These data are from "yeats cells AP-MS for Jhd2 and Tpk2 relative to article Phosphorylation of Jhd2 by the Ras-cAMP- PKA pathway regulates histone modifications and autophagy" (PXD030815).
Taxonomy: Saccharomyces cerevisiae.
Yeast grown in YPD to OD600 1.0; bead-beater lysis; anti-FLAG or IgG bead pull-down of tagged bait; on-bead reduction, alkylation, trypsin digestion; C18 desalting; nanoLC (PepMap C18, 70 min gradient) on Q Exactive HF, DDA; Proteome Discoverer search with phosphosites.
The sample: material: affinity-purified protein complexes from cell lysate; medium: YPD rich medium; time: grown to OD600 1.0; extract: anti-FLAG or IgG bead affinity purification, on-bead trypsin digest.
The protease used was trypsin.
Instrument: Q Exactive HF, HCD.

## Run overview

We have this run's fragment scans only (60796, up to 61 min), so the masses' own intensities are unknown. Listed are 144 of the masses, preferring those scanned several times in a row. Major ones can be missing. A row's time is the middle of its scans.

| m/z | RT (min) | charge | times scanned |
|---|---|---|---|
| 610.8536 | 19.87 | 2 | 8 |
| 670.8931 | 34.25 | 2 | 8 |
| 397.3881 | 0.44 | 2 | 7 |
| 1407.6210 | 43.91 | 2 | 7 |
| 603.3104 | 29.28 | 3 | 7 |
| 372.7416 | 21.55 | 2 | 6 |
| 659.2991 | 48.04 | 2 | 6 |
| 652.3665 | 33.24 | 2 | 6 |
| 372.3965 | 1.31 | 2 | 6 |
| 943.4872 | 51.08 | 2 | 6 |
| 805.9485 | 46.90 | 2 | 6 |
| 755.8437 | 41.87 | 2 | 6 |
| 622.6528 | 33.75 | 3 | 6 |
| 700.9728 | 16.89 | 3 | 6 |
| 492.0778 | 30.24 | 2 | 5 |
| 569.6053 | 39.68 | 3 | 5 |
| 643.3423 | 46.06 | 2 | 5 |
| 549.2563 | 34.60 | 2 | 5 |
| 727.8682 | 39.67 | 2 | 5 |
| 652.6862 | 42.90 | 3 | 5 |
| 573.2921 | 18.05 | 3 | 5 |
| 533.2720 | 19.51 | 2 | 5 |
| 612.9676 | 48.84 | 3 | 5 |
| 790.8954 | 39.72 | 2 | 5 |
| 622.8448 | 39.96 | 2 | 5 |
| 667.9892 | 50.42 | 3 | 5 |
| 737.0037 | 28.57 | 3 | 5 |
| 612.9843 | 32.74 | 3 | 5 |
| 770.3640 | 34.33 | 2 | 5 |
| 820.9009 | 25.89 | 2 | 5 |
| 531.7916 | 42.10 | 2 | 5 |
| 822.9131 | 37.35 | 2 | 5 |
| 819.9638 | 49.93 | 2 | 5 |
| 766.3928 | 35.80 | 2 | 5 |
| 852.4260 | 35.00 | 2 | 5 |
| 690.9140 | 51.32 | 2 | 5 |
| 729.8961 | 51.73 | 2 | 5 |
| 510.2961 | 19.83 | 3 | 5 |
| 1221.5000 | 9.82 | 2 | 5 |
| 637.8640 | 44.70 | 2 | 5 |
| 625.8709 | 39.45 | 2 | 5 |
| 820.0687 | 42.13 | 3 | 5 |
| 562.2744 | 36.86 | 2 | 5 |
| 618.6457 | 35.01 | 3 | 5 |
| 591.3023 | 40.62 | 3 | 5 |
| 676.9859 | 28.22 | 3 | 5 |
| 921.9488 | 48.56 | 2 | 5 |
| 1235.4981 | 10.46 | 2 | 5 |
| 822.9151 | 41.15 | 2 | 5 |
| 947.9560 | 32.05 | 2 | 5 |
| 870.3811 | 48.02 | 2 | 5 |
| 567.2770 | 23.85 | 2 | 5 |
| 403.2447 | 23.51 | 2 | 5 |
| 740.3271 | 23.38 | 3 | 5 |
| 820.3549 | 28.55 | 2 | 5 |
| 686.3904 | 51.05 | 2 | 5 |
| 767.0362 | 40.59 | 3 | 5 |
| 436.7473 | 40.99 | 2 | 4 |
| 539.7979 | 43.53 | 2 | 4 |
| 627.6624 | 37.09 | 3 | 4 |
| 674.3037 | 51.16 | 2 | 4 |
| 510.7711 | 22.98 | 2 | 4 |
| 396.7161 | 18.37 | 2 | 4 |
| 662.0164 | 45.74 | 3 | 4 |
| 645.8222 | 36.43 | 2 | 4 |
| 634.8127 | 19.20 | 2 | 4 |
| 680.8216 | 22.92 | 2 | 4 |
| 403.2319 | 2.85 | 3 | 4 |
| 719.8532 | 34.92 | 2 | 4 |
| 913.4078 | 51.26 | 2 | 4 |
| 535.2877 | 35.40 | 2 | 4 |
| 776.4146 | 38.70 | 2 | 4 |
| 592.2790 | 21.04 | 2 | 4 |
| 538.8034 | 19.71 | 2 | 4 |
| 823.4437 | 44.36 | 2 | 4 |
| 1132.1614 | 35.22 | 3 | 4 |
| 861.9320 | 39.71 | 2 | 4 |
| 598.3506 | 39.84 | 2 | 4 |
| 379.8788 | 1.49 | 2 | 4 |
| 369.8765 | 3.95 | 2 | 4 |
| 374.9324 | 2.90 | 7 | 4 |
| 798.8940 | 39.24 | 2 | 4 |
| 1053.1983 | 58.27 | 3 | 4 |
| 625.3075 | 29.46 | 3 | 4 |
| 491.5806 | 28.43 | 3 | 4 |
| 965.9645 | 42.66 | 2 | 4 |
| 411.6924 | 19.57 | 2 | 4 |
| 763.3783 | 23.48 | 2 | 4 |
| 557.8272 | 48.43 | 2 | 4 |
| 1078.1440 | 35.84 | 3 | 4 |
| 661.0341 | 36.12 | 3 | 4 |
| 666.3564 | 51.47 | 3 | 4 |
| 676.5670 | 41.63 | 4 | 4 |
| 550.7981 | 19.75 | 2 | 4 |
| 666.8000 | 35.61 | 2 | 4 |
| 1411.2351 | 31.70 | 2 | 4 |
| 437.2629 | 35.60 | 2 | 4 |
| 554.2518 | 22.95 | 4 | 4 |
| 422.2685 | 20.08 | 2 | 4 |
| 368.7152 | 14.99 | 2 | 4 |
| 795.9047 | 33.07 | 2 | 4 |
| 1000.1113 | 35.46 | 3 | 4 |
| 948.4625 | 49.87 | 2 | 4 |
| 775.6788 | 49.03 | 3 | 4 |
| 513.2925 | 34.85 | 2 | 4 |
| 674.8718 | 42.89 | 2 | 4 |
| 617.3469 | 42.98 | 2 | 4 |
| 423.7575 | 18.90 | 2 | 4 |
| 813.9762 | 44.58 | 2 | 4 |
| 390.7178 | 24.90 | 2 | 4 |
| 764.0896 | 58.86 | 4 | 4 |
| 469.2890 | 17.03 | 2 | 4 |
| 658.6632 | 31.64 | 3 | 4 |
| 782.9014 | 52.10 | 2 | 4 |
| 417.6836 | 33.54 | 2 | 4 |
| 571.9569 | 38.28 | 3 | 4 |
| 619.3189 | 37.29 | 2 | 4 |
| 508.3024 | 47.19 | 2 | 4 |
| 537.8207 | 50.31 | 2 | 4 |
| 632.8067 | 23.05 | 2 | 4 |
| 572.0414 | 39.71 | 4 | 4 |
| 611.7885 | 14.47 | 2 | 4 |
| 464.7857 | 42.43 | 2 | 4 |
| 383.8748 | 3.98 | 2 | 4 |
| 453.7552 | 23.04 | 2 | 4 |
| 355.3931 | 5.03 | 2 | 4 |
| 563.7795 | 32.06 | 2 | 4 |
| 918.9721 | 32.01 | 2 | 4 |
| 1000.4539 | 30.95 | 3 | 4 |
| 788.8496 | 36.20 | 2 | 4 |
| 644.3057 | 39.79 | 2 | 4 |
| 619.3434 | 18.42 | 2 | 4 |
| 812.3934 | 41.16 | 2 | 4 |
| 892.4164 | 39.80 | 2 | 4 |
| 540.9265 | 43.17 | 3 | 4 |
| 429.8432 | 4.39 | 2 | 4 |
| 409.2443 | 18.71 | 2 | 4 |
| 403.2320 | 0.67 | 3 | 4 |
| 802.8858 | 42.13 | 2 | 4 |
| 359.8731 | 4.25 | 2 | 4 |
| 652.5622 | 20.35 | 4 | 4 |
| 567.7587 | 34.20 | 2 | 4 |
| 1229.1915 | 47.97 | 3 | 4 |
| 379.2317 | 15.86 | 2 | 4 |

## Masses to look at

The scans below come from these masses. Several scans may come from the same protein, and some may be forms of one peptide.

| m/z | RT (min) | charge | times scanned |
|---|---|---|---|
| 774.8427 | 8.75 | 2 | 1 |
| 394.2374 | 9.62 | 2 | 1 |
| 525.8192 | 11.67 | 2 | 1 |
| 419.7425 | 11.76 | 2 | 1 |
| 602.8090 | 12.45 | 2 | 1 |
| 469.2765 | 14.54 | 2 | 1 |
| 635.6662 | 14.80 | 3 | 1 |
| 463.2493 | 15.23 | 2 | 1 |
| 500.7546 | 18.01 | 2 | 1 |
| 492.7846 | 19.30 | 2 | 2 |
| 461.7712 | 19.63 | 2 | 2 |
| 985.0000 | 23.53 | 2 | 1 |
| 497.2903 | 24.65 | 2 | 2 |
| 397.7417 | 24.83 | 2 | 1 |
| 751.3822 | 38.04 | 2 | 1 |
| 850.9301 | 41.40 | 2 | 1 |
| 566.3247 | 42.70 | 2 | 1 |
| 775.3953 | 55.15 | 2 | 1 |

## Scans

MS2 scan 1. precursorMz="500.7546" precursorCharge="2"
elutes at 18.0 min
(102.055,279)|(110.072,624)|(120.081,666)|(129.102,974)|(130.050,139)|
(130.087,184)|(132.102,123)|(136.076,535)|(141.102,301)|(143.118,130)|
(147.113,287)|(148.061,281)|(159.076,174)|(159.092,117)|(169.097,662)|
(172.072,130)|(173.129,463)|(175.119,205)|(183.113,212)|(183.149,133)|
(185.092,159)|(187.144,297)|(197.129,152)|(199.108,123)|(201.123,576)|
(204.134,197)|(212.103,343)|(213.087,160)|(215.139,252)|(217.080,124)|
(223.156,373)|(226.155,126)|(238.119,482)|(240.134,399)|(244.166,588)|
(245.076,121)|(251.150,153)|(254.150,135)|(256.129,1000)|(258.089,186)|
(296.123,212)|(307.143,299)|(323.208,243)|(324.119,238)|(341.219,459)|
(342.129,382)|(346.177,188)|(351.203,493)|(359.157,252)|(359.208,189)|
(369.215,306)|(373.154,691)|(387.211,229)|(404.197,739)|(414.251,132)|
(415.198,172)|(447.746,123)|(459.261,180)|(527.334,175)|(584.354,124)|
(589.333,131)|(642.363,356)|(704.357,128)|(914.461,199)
Possible identities:
1. KVWLDPNE 60%
Source protein: Large ribosomal subunit protein eL19A (RPL19A, P0CX82), if the peptide is right
Marked peaks:
148.061: y1
359.157: y3
414.251: b3
527.334: b4
642.363: b5
130.050: y1-H2O
245.076: y2-NH3
342.129: y3-NH3
102.055: imm(E)
159.092: imm(W)

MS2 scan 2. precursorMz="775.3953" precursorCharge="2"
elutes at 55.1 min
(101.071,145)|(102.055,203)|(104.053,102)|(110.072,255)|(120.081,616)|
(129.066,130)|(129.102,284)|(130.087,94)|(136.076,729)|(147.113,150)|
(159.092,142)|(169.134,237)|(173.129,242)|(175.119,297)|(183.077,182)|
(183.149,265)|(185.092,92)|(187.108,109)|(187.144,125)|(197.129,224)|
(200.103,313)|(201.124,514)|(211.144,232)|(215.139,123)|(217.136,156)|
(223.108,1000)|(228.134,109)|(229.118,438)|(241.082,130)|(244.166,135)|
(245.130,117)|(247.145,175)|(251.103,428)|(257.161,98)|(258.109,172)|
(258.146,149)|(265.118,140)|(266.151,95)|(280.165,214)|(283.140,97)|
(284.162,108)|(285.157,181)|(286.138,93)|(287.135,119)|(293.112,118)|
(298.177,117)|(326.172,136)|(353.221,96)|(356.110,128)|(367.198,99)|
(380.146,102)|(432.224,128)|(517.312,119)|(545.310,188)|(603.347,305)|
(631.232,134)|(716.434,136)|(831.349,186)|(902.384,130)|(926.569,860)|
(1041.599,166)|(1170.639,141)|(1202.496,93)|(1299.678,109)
Possible identities:
1. SYEEDPLISELVR 90%
Source protein: Protein EAP1 (EAP1, P36041)
Marked peaks:
175.119: y1
603.347: y5
716.434: y6
926.569: y8
1041.599: y9
1170.639: y10
1299.678: y11
251.103: b2
380.146: b3
257.161: y2-NH3
223.108: a2
326.172: internal DPL
102.055: imm(E)
136.076: imm(Y)

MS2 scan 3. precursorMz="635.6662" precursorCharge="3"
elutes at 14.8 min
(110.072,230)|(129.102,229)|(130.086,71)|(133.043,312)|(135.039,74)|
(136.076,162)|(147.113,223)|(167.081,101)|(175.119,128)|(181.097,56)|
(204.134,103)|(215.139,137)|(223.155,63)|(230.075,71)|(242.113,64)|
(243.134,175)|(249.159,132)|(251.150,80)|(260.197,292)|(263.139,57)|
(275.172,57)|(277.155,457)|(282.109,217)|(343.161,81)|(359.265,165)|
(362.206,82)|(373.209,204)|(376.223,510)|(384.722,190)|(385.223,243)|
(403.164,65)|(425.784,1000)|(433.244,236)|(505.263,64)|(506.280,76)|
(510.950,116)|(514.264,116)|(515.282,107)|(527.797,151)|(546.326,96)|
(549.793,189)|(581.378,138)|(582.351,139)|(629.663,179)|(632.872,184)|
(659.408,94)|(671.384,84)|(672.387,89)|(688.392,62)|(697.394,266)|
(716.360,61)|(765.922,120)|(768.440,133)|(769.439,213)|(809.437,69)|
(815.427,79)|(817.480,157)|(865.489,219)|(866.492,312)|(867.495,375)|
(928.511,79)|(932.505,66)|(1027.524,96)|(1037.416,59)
Possible identities:
1. ESASHETPTDLRPVIPR 99%
Source protein: Protein EAP1 (EAP1, P36041)
Marked peaks:
175.119: y1
581.378: y5
425.784: y7++
582.351: y10++
632.872: y11++
697.394: y12++
765.922: y13++
809.437: y14++
688.392: y12-H2O++
1037.416: b10-H2O
629.663: p-H2O+++
385.223: internal DLR
110.072: imm(H)

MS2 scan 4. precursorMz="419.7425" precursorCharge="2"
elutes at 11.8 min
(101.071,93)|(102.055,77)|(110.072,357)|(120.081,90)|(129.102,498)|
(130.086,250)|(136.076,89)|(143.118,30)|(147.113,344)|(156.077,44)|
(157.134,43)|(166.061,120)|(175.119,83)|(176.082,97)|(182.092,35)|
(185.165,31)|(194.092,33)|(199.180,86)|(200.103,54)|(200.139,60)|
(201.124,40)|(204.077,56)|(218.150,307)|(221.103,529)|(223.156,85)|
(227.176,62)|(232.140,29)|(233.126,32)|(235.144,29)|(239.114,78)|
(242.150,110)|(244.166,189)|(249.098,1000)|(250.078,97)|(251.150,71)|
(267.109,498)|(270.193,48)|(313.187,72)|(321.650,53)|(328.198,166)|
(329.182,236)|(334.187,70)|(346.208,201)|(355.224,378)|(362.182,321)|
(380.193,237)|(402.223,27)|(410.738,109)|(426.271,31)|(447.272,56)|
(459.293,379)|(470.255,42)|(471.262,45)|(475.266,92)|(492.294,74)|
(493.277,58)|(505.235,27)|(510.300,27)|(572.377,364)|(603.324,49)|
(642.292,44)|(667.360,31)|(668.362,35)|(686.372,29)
Possible identities:
1. EHIIQAK 99%
Source protein: Large ribosomal subunit protein eL19A (RPL19A, P0CX82)
Marked peaks:
147.113: y1
218.150: y2
346.208: y3
459.293: y4
572.377: y5
355.224: y6++
267.109: b2
380.193: b3
493.277: b4
129.102: y1-H2O
130.086: y1-NH3
200.139: y2-H2O
201.124: y2-NH3
328.198: y3-H2O
329.182: y3-NH3
249.098: b2-H2O
362.182: b3-H2O
475.266: b4-H2O
603.324: b5-H2O
102.055: a1
239.114: a2
410.738: p-H2O++
199.180: internal II-CO
200.103: internal QA
223.156: internal HI-CO
227.176: internal II
242.150: internal IQ
251.150: internal HI
313.187: internal IQA
426.271: internal IIQA
492.294: internal HIIQ
101.071: imm(Q)
110.072: imm(H)

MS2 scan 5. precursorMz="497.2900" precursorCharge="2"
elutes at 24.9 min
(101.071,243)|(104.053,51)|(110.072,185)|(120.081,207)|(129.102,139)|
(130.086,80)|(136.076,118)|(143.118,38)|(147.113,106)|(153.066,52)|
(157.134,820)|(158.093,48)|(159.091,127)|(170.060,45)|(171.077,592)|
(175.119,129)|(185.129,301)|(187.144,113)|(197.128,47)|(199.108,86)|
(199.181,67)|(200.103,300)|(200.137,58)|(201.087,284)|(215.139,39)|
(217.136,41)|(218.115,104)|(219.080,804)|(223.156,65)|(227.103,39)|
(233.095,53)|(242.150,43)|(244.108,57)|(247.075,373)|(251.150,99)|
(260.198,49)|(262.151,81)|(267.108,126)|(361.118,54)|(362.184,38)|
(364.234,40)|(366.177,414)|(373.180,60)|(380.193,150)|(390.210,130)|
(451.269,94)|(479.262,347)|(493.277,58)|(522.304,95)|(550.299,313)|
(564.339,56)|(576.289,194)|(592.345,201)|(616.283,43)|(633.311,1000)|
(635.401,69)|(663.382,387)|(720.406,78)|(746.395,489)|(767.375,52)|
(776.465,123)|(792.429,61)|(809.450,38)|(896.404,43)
Possible identities:
1. ALVEHIIQA 95%
Source protein: Large ribosomal subunit protein eL19A (RPL19A, P0CX82)
Marked peaks:
218.115: y2
809.450: y7
185.129: b2
550.299: b5
663.382: b6
776.465: b7
200.103: y2-H2O
201.087: y2-NH3
792.429: y7-NH3
157.134: a2
522.304: a5
362.184: internal EHI-H2O
364.234: internal HII
366.177: internal VEH
380.193: internal EHI
479.262: internal LVEH
493.277: internal EHII
101.071: imm(Q)
110.072: imm(H)

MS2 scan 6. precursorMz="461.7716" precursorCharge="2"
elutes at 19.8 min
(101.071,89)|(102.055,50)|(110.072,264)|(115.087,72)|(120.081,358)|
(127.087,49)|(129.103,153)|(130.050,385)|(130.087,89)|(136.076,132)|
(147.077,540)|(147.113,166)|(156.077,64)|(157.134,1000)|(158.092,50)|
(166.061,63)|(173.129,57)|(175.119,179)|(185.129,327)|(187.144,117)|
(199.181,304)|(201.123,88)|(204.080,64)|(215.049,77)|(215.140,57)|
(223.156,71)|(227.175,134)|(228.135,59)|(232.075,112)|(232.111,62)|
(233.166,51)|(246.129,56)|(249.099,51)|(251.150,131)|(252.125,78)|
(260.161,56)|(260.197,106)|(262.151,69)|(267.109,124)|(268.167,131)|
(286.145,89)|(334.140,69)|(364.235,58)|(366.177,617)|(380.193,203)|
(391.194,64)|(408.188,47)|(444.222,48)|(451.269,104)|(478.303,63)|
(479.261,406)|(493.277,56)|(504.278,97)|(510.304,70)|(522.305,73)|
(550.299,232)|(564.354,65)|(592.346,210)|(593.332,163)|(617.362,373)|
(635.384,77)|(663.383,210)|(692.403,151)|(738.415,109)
Relative to scan 5, this peptide measures about 71.04 Da lighter. Recurring here: scan 5's b2, b5 and b6. Shifted by that mass: that scan's y2 to 147.077 (y1 here), y7 to 738.415 (y6 here).
Possible identities:
1. ALVEHIIQ 95%
Source protein: Large ribosomal subunit protein eL19A (RPL19A, P0CX82)
Marked peaks:
147.077: y1
260.161: y2
510.304: y4
738.415: y6
185.129: b2
550.299: b5
663.383: b6
130.050: y1-NH3
493.277: y4-NH3
157.134: a2
522.305: a5
635.384: a6
364.235: internal HII
366.177: internal VEH
380.193: internal EHI
479.261: internal LVEH
101.071: imm(Q)
102.055: imm(E)
110.072: imm(H)

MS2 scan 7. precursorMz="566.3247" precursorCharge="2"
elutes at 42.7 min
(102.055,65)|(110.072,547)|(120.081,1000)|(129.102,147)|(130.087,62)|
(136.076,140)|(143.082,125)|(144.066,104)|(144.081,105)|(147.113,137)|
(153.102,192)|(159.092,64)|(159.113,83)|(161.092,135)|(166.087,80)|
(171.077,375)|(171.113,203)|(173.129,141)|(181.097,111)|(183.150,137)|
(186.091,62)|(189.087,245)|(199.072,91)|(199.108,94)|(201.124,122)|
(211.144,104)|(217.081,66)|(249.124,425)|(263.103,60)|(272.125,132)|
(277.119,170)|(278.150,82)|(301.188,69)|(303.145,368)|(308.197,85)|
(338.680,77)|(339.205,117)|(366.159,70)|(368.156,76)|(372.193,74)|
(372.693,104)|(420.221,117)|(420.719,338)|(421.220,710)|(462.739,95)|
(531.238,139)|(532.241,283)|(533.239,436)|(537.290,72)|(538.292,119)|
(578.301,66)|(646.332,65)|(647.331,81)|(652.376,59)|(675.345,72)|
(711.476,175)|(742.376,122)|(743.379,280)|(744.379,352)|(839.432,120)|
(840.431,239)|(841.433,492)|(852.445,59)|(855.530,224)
Possible identities:
1. FEGSPLQILK 90%
Source protein: Mitochondrial transcription factor 1 (MTF1, P14908)
Marked peaks:
147.113: y1
711.476: y6
855.530: y8
277.119: b2
129.102: y1-H2O
130.087: y1-NH3
249.124: a2
102.055: imm(E)
120.081: imm(F)

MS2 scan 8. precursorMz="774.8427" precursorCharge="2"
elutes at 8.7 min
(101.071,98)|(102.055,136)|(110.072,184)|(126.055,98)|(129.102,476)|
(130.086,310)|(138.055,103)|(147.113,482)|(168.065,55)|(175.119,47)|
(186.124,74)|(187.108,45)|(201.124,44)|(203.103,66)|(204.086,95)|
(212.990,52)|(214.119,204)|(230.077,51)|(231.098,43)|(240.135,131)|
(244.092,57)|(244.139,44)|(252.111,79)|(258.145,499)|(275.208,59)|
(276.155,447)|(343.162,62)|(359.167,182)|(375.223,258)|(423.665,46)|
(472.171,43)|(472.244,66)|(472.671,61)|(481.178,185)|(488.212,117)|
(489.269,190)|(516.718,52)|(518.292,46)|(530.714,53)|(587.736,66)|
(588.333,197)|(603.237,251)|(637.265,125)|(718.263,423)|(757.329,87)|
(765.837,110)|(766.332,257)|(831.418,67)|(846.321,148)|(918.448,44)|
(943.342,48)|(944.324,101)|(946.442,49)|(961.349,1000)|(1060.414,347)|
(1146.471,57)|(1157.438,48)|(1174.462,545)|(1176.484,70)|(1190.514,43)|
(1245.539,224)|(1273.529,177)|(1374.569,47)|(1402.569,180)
Possible identities:
1. RSDEDDQDVNVEK 99%
Source protein: Ribosome biogenesis protein SSF2 (SSF2, Q12153)
Marked peaks:
147.113: y1
276.155: y2
375.223: y3
489.269: y4
588.333: y5
831.418: y7
946.442: y8
1190.514: y10
244.139: b2
359.167: b3
488.212: b4
603.237: b5
718.263: b6
846.321: b7
423.665: b7++
961.349: b8
481.178: b8++
1060.414: b9
530.714: b9++
1174.462: b10
587.736: b10++
1273.529: b11
637.265: b11++
1402.569: b12
129.102: y1-H2O
130.086: y1-NH3
258.145: y2-H2O
472.244: y4-NH3
1374.569: y12-H2O
943.342: b8-H2O
944.324: b8-NH3
472.171: b8-H2O++
472.671: b8-NH3++
1157.438: b10-NH3
1146.471: a10
1245.539: a11
765.837: p-H2O++
766.332: p-NH3++
186.124: internal VN-CO
214.119: internal VN
244.092: internal DQ
343.162: internal QDV
101.071: imm(Q)
102.055: imm(E)

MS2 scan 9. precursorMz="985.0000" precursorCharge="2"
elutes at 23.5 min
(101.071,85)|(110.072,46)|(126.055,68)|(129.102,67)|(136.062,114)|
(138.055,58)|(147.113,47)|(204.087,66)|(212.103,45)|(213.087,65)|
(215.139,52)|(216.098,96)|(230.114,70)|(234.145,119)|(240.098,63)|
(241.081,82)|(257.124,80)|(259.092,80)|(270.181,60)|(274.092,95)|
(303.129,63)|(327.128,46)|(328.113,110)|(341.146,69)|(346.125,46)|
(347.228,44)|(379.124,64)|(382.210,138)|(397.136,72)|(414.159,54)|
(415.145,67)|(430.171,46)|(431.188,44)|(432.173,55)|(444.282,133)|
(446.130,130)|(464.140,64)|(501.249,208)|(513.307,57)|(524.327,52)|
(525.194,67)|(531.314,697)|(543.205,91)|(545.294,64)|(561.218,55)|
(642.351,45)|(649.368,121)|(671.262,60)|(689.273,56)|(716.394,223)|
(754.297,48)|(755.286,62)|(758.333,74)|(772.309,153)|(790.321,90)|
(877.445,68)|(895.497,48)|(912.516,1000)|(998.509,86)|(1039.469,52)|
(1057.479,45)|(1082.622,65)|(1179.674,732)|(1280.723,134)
Possible identities:
1. EESSQQTPGIPVGQPSLSK 50%
2. EESSQQTPGIPVGQPSISK 50%
The I/L forms fit the peaks equally well.
Source protein: Protein EAP1 (EAP1, P36041)
Marked peaks for the first candidate:
147.113: y1
234.145: y2
347.228: y3
531.314: y5
716.394: y7
912.516: y9
513.307: y10++
1082.622: y11
1179.674: y12
1280.723: y13
259.092: b2
346.125: b3
561.218: b5
689.273: b6
790.321: b7
1057.479: b10
129.102: y1-H2O
642.351: y6-NH3
895.497: y9-NH3
241.081: b2-H2O
328.113: b3-H2O
415.145: b4-H2O
543.205: b5-H2O
671.262: b6-H2O
772.309: b7-H2O
1039.469: b10-H2O
212.103: internal QT-H2O
216.098: internal SQ
230.114: internal QT
257.124: internal QQ
303.129: internal SSQ
382.210: internal PVGQ
431.188: internal SSQQ
432.173: internal ESSQ
101.071: imm(Q)

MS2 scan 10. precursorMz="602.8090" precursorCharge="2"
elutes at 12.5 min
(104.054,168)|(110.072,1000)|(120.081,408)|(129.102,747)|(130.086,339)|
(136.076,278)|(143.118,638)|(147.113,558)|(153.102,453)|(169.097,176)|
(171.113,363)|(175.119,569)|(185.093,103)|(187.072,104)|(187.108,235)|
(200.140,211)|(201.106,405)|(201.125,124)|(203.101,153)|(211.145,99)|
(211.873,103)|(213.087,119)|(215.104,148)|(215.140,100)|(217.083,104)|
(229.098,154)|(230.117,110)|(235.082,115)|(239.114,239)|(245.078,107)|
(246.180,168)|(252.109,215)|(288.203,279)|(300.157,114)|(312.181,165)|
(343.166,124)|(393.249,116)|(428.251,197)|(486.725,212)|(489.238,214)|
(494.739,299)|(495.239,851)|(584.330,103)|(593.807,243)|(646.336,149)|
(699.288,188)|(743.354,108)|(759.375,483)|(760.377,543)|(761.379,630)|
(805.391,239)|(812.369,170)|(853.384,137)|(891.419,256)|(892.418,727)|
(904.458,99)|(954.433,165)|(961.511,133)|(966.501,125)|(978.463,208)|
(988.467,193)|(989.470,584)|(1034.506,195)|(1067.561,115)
Possible identities:
1. HTVSC[+57.0215]NIFVK 85%
Marked peaks:
147.113: y1
246.180: y2
393.249: y3
966.501: y8
1067.561: y9
239.114: b2
699.288: b6
812.369: b7
129.102: y1-H2O
130.086: y1-NH3
593.807: p-H2O++
110.072: imm(H)
120.081: imm(F)

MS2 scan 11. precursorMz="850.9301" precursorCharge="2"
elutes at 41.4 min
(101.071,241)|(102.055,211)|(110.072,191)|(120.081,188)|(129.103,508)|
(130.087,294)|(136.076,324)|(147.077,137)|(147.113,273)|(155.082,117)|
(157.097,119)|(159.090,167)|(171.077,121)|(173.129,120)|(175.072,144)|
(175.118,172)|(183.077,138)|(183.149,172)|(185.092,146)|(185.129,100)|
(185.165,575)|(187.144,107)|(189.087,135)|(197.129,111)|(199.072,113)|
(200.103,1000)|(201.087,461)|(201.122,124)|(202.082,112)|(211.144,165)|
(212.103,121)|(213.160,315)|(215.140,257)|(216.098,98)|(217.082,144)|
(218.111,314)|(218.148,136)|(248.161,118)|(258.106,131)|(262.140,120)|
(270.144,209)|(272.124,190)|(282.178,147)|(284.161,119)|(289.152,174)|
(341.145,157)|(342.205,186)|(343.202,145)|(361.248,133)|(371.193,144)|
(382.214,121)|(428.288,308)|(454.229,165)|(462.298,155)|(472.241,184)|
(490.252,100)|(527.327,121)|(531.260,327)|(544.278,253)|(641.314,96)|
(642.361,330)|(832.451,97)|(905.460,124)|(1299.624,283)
Possible identities:
1. KVWLDPNETSEIAQA 85%
Source protein: Large ribosomal subunit protein eL19A (RPL19A, P0CX82)
Marked peaks:
218.111: y2
289.152: y3
527.327: b4
642.361: b5
1299.624: b11
200.103: y2-H2O
201.087: y2-NH3
272.124: y3-NH3
211.144: b2-NH3
641.314: b11-H2O++
101.071: imm(Q)
102.055: imm(E)
159.090: imm(W)

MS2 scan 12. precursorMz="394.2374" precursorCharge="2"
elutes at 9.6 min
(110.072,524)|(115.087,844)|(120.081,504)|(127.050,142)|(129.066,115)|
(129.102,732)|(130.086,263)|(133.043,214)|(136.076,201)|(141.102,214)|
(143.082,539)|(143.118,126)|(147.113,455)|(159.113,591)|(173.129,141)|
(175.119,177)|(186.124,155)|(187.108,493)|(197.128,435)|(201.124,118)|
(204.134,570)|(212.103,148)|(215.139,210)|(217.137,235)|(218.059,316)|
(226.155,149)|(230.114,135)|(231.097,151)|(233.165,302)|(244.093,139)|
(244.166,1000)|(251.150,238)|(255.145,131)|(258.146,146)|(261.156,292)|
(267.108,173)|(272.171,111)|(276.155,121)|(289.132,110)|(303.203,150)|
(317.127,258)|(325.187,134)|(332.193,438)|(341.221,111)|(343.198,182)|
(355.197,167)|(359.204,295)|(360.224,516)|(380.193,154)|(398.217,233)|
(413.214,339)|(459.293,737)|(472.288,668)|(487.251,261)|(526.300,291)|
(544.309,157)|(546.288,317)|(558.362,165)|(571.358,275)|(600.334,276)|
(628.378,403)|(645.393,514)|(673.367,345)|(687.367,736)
Possible identities:
1. AASVVGVGK 99%
Source protein: Large ribosomal subunit protein eL19A (RPL19A, P0CX82)
Marked peaks:
147.113: y1
204.134: y2
303.203: y3
360.224: y4
459.293: y5
558.362: y6
645.393: y7
143.082: b2
230.114: b3
129.102: y1-H2O
130.086: y1-NH3
186.124: y2-H2O
187.108: y2-NH3
343.198: y4-NH3
212.103: b3-H2O
115.087: a2
258.146: internal ASV

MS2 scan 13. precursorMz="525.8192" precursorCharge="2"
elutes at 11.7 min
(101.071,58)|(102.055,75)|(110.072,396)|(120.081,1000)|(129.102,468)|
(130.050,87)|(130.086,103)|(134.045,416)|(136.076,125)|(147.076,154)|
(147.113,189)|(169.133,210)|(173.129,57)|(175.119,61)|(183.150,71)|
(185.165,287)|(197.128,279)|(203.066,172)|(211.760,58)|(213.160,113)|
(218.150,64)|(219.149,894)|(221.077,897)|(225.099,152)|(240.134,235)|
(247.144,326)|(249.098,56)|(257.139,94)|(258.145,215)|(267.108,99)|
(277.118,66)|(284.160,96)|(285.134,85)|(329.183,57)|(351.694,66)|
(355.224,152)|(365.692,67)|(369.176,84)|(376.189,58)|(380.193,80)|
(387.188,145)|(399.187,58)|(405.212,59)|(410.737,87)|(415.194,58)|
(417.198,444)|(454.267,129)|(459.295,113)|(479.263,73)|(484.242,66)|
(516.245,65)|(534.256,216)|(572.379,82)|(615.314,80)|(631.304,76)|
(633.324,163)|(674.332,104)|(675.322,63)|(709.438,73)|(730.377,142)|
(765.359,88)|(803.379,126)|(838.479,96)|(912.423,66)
Against scan 4, the neutral mass is about 212.15 Da heavier. Recurring here: scan 4's y1, y2, y4, y5 and y6++. Moved by the same mass: scan 4's b2 to 479.263 (b4 here).
Possible identities:
1. LVEHIIQAK 99%
Source protein: Large ribosomal subunit protein eL19A (RPL19A, P0CX82)
Marked peaks:
147.113: y1
218.150: y2
459.295: y4
572.379: y5
709.438: y6
355.224: y6++
838.479: y7
213.160: b2
479.263: b4
240.134: b4++
129.102: y1-H2O
130.086: y1-NH3
329.183: y3-NH3
410.737: y7-H2O++
185.165: a2
101.071: imm(Q)
102.055: imm(E)
110.072: imm(H)

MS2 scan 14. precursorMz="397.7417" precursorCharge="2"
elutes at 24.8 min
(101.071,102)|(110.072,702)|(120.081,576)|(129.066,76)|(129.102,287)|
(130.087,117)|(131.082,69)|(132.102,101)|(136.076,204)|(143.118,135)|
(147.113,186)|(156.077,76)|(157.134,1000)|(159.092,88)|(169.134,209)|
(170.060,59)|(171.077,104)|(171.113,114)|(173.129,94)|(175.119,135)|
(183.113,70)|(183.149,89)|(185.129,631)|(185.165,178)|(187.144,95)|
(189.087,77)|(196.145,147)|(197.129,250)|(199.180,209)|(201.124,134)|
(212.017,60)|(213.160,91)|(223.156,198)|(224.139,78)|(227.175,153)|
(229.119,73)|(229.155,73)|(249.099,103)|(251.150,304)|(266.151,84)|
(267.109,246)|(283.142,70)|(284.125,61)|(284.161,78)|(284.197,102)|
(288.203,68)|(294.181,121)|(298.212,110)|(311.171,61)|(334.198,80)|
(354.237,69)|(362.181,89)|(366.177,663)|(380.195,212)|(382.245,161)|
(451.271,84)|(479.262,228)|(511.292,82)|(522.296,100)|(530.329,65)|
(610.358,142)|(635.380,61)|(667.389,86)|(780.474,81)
Possible identities:
1. ALVEHII 30%
Source protein: Large ribosomal subunit protein eL19A (RPL19A, P0CX82), if the peptide is right
Marked peaks:
132.102: y1
382.245: y3
511.292: y4
610.358: y5
185.129: b2
284.197: b3
227.175: y2-H2O
157.134: a2
362.181: internal EHI-H2O
366.177: internal VEH
380.195: internal EHI
479.262: internal LVEH
110.072: imm(H)

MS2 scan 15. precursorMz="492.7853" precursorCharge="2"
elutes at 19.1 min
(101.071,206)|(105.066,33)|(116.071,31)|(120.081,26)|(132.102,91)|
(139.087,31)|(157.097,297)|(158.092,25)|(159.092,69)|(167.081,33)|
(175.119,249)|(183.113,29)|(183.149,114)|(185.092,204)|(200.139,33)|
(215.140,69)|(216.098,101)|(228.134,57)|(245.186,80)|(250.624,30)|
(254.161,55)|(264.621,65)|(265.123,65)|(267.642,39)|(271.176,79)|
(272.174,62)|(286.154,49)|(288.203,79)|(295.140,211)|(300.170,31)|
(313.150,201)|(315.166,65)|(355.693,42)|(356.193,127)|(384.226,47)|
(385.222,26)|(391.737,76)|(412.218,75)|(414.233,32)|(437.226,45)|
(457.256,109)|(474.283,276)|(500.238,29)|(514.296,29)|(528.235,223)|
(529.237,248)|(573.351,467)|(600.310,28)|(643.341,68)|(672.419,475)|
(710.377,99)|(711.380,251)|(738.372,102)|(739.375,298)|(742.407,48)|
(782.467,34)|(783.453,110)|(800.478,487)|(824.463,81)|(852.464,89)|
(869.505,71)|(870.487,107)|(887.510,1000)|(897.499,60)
Possible identities:
1. PSQVVWIR 99%
Source protein: Large ribosomal subunit protein eL19A (RPL19A, P0CX82)
Marked peaks:
175.119: y1
288.203: y2
474.283: y3
573.351: y4
672.419: y5
800.478: y6
887.510: y7
185.092: b2
313.150: b3
412.218: b4
158.092: y1-NH3
271.176: y2-NH3
457.256: y3-NH3
783.453: y6-NH3
869.505: y7-H2O
870.487: y7-NH3
167.081: b2-H2O
295.140: b3-H2O
157.097: a2
384.226: a4
200.139: internal QV-CO
216.098: internal SQ
228.134: internal QV
272.174: internal WI-CO
286.154: internal VW
300.170: internal WI
315.166: internal SQV
385.222: internal VVW
414.233: internal SQVV
101.071: imm(Q)
159.092: imm(W)

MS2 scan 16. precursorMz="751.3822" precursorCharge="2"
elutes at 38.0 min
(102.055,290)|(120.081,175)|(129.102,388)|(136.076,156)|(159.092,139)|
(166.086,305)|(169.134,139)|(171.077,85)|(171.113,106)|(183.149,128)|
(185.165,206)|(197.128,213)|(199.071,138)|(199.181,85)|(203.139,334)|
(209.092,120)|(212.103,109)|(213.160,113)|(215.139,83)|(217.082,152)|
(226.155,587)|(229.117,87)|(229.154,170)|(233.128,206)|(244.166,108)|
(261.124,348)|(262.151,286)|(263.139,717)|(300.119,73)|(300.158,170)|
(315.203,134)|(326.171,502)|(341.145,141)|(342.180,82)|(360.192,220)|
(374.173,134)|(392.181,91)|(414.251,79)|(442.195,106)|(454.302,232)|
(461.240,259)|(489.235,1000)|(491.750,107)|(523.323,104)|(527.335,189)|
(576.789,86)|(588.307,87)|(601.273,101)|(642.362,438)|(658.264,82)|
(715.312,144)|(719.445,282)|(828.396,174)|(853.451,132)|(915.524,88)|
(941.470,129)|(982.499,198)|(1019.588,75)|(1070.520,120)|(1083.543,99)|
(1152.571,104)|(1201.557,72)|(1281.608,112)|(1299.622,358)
Relative to scan 11, the neutral mass is about 199.10 Da lighter. Recurring here: that scan's b4, b5 and b11.
Possible identities:
1. KVWLDPNETSEIA 99%
Source protein: Large ribosomal subunit protein eL19A (RPL19A, P0CX82)
Marked peaks:
203.139: y2
414.251: b3
527.335: b4
642.362: b5
853.451: b7
982.499: b8
491.750: b8++
1083.543: b9
1299.622: b11
1152.571: b10-H2O
576.789: b10-H2O++
1281.608: b11-H2O
326.171: internal LDP
341.145: internal PNE
442.195: internal PNET
658.264: internal PNETSE
102.055: imm(E)
159.092: imm(W)

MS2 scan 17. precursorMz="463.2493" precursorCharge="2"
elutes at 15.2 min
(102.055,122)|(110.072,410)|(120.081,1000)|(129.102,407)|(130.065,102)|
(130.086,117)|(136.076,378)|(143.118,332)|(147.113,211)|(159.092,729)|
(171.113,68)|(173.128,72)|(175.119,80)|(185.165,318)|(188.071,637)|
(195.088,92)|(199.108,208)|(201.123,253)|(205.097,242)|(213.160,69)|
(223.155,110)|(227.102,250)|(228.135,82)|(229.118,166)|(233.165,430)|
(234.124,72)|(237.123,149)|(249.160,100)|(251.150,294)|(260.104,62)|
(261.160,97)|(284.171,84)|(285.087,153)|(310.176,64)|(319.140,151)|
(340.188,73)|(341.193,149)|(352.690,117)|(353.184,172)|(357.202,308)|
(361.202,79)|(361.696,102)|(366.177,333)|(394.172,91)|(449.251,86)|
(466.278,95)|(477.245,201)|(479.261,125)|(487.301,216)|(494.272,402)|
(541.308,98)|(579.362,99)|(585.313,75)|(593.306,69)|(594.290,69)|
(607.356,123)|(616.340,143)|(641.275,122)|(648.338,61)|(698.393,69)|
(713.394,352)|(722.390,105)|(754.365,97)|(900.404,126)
Possible identities: no peptide assigned

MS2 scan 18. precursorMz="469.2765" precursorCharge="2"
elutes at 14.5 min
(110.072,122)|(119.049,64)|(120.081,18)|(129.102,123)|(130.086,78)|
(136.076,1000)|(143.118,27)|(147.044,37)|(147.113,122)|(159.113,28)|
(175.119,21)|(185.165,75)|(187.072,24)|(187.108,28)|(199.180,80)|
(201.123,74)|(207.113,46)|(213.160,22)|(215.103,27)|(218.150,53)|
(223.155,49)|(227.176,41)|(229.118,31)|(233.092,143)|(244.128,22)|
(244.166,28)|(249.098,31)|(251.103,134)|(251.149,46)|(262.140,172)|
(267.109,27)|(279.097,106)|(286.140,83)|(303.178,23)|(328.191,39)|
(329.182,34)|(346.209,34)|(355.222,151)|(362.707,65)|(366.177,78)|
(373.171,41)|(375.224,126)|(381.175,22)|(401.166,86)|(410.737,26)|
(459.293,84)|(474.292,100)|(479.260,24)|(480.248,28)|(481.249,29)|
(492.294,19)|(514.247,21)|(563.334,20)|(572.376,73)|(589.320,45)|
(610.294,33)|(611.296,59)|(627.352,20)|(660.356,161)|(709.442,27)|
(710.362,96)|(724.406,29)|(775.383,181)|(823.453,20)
Relative to scan 4, the neutral mass is about 99.07 Da heavier. The peaks in common include scan 4's y1, y2, y3, y4, y5 and y6++. Moved by the same mass: that scan's b2 to 366.177 (b3 here), b3 to 479.260 (b4 here).
Possible identities:
1. VEHIIQAK 99%
Source protein: Large ribosomal subunit protein eL19A (RPL19A, P0CX82)
Marked peaks:
147.113: y1
218.150: y2
346.209: y3
459.293: y4
572.376: y5
709.442: y6
355.222: y6++
229.118: b2
366.177: b3
479.260: b4
129.102: y1-H2O
130.086: y1-NH3
329.182: y3-NH3
410.737: y7-H2O++
201.123: a2
492.294: internal HIIQ
110.072: imm(H)

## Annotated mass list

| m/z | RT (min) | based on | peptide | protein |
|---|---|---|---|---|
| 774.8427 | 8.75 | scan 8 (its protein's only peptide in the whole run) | RSDEDDQDVNVEK | SSF2 (rests on one peptide) |
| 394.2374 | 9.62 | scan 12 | AASVVGVGK | RPL19A |
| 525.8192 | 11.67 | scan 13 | LVEHIIQAK | RPL19A |
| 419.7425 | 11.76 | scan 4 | EHIIQAK | RPL19A |
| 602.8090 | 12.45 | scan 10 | HTVSC[+57.0215]NIFVK | - |
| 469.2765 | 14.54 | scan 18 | VEHIIQAK | RPL19A |
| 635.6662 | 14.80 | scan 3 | ESASHETPTDLRPVIPR | EAP1 |
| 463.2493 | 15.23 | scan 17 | unlabelled | - |
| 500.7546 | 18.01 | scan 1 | KVWLDPNE (uncertain) | RPL19A, if the peptide is right |
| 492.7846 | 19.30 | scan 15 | PSQVVWIR | RPL19A |
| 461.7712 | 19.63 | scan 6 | ALVEHIIQ | RPL19A |
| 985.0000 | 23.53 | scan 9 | EESSQQTPGIPVGQPSLSK (I or L uncertain) | EAP1 |
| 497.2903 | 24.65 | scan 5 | ALVEHIIQA | RPL19A |
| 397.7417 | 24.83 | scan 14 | ALVEHII (only a guess) | RPL19A, if the peptide is right |
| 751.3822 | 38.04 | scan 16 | KVWLDPNETSEIA | RPL19A |
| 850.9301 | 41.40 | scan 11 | KVWLDPNETSEIAQA | RPL19A |
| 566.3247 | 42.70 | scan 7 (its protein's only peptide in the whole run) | FEGSPLQILK | MTF1 (rests on one peptide) |
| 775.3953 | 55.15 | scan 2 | SYEEDPLISELVR | EAP1 |

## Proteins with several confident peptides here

- Scans 2, 3 and 9: 3 peptides of Protein EAP1 (EAP1, P36041). These scans cover residues 125-137, 262-278 and 296-314 of its 632 residues.
- Scans 4, 5, 6, 11, 12, 13, 15, 16 and 18: 9 peptides of Large ribosomal subunit protein eL19A (RPL19A, P0CX82). These scans cover residues 11-19, 21-35, 90-97 and 137-146 of its 189 residues. Scans 1 and 14 may belong here too.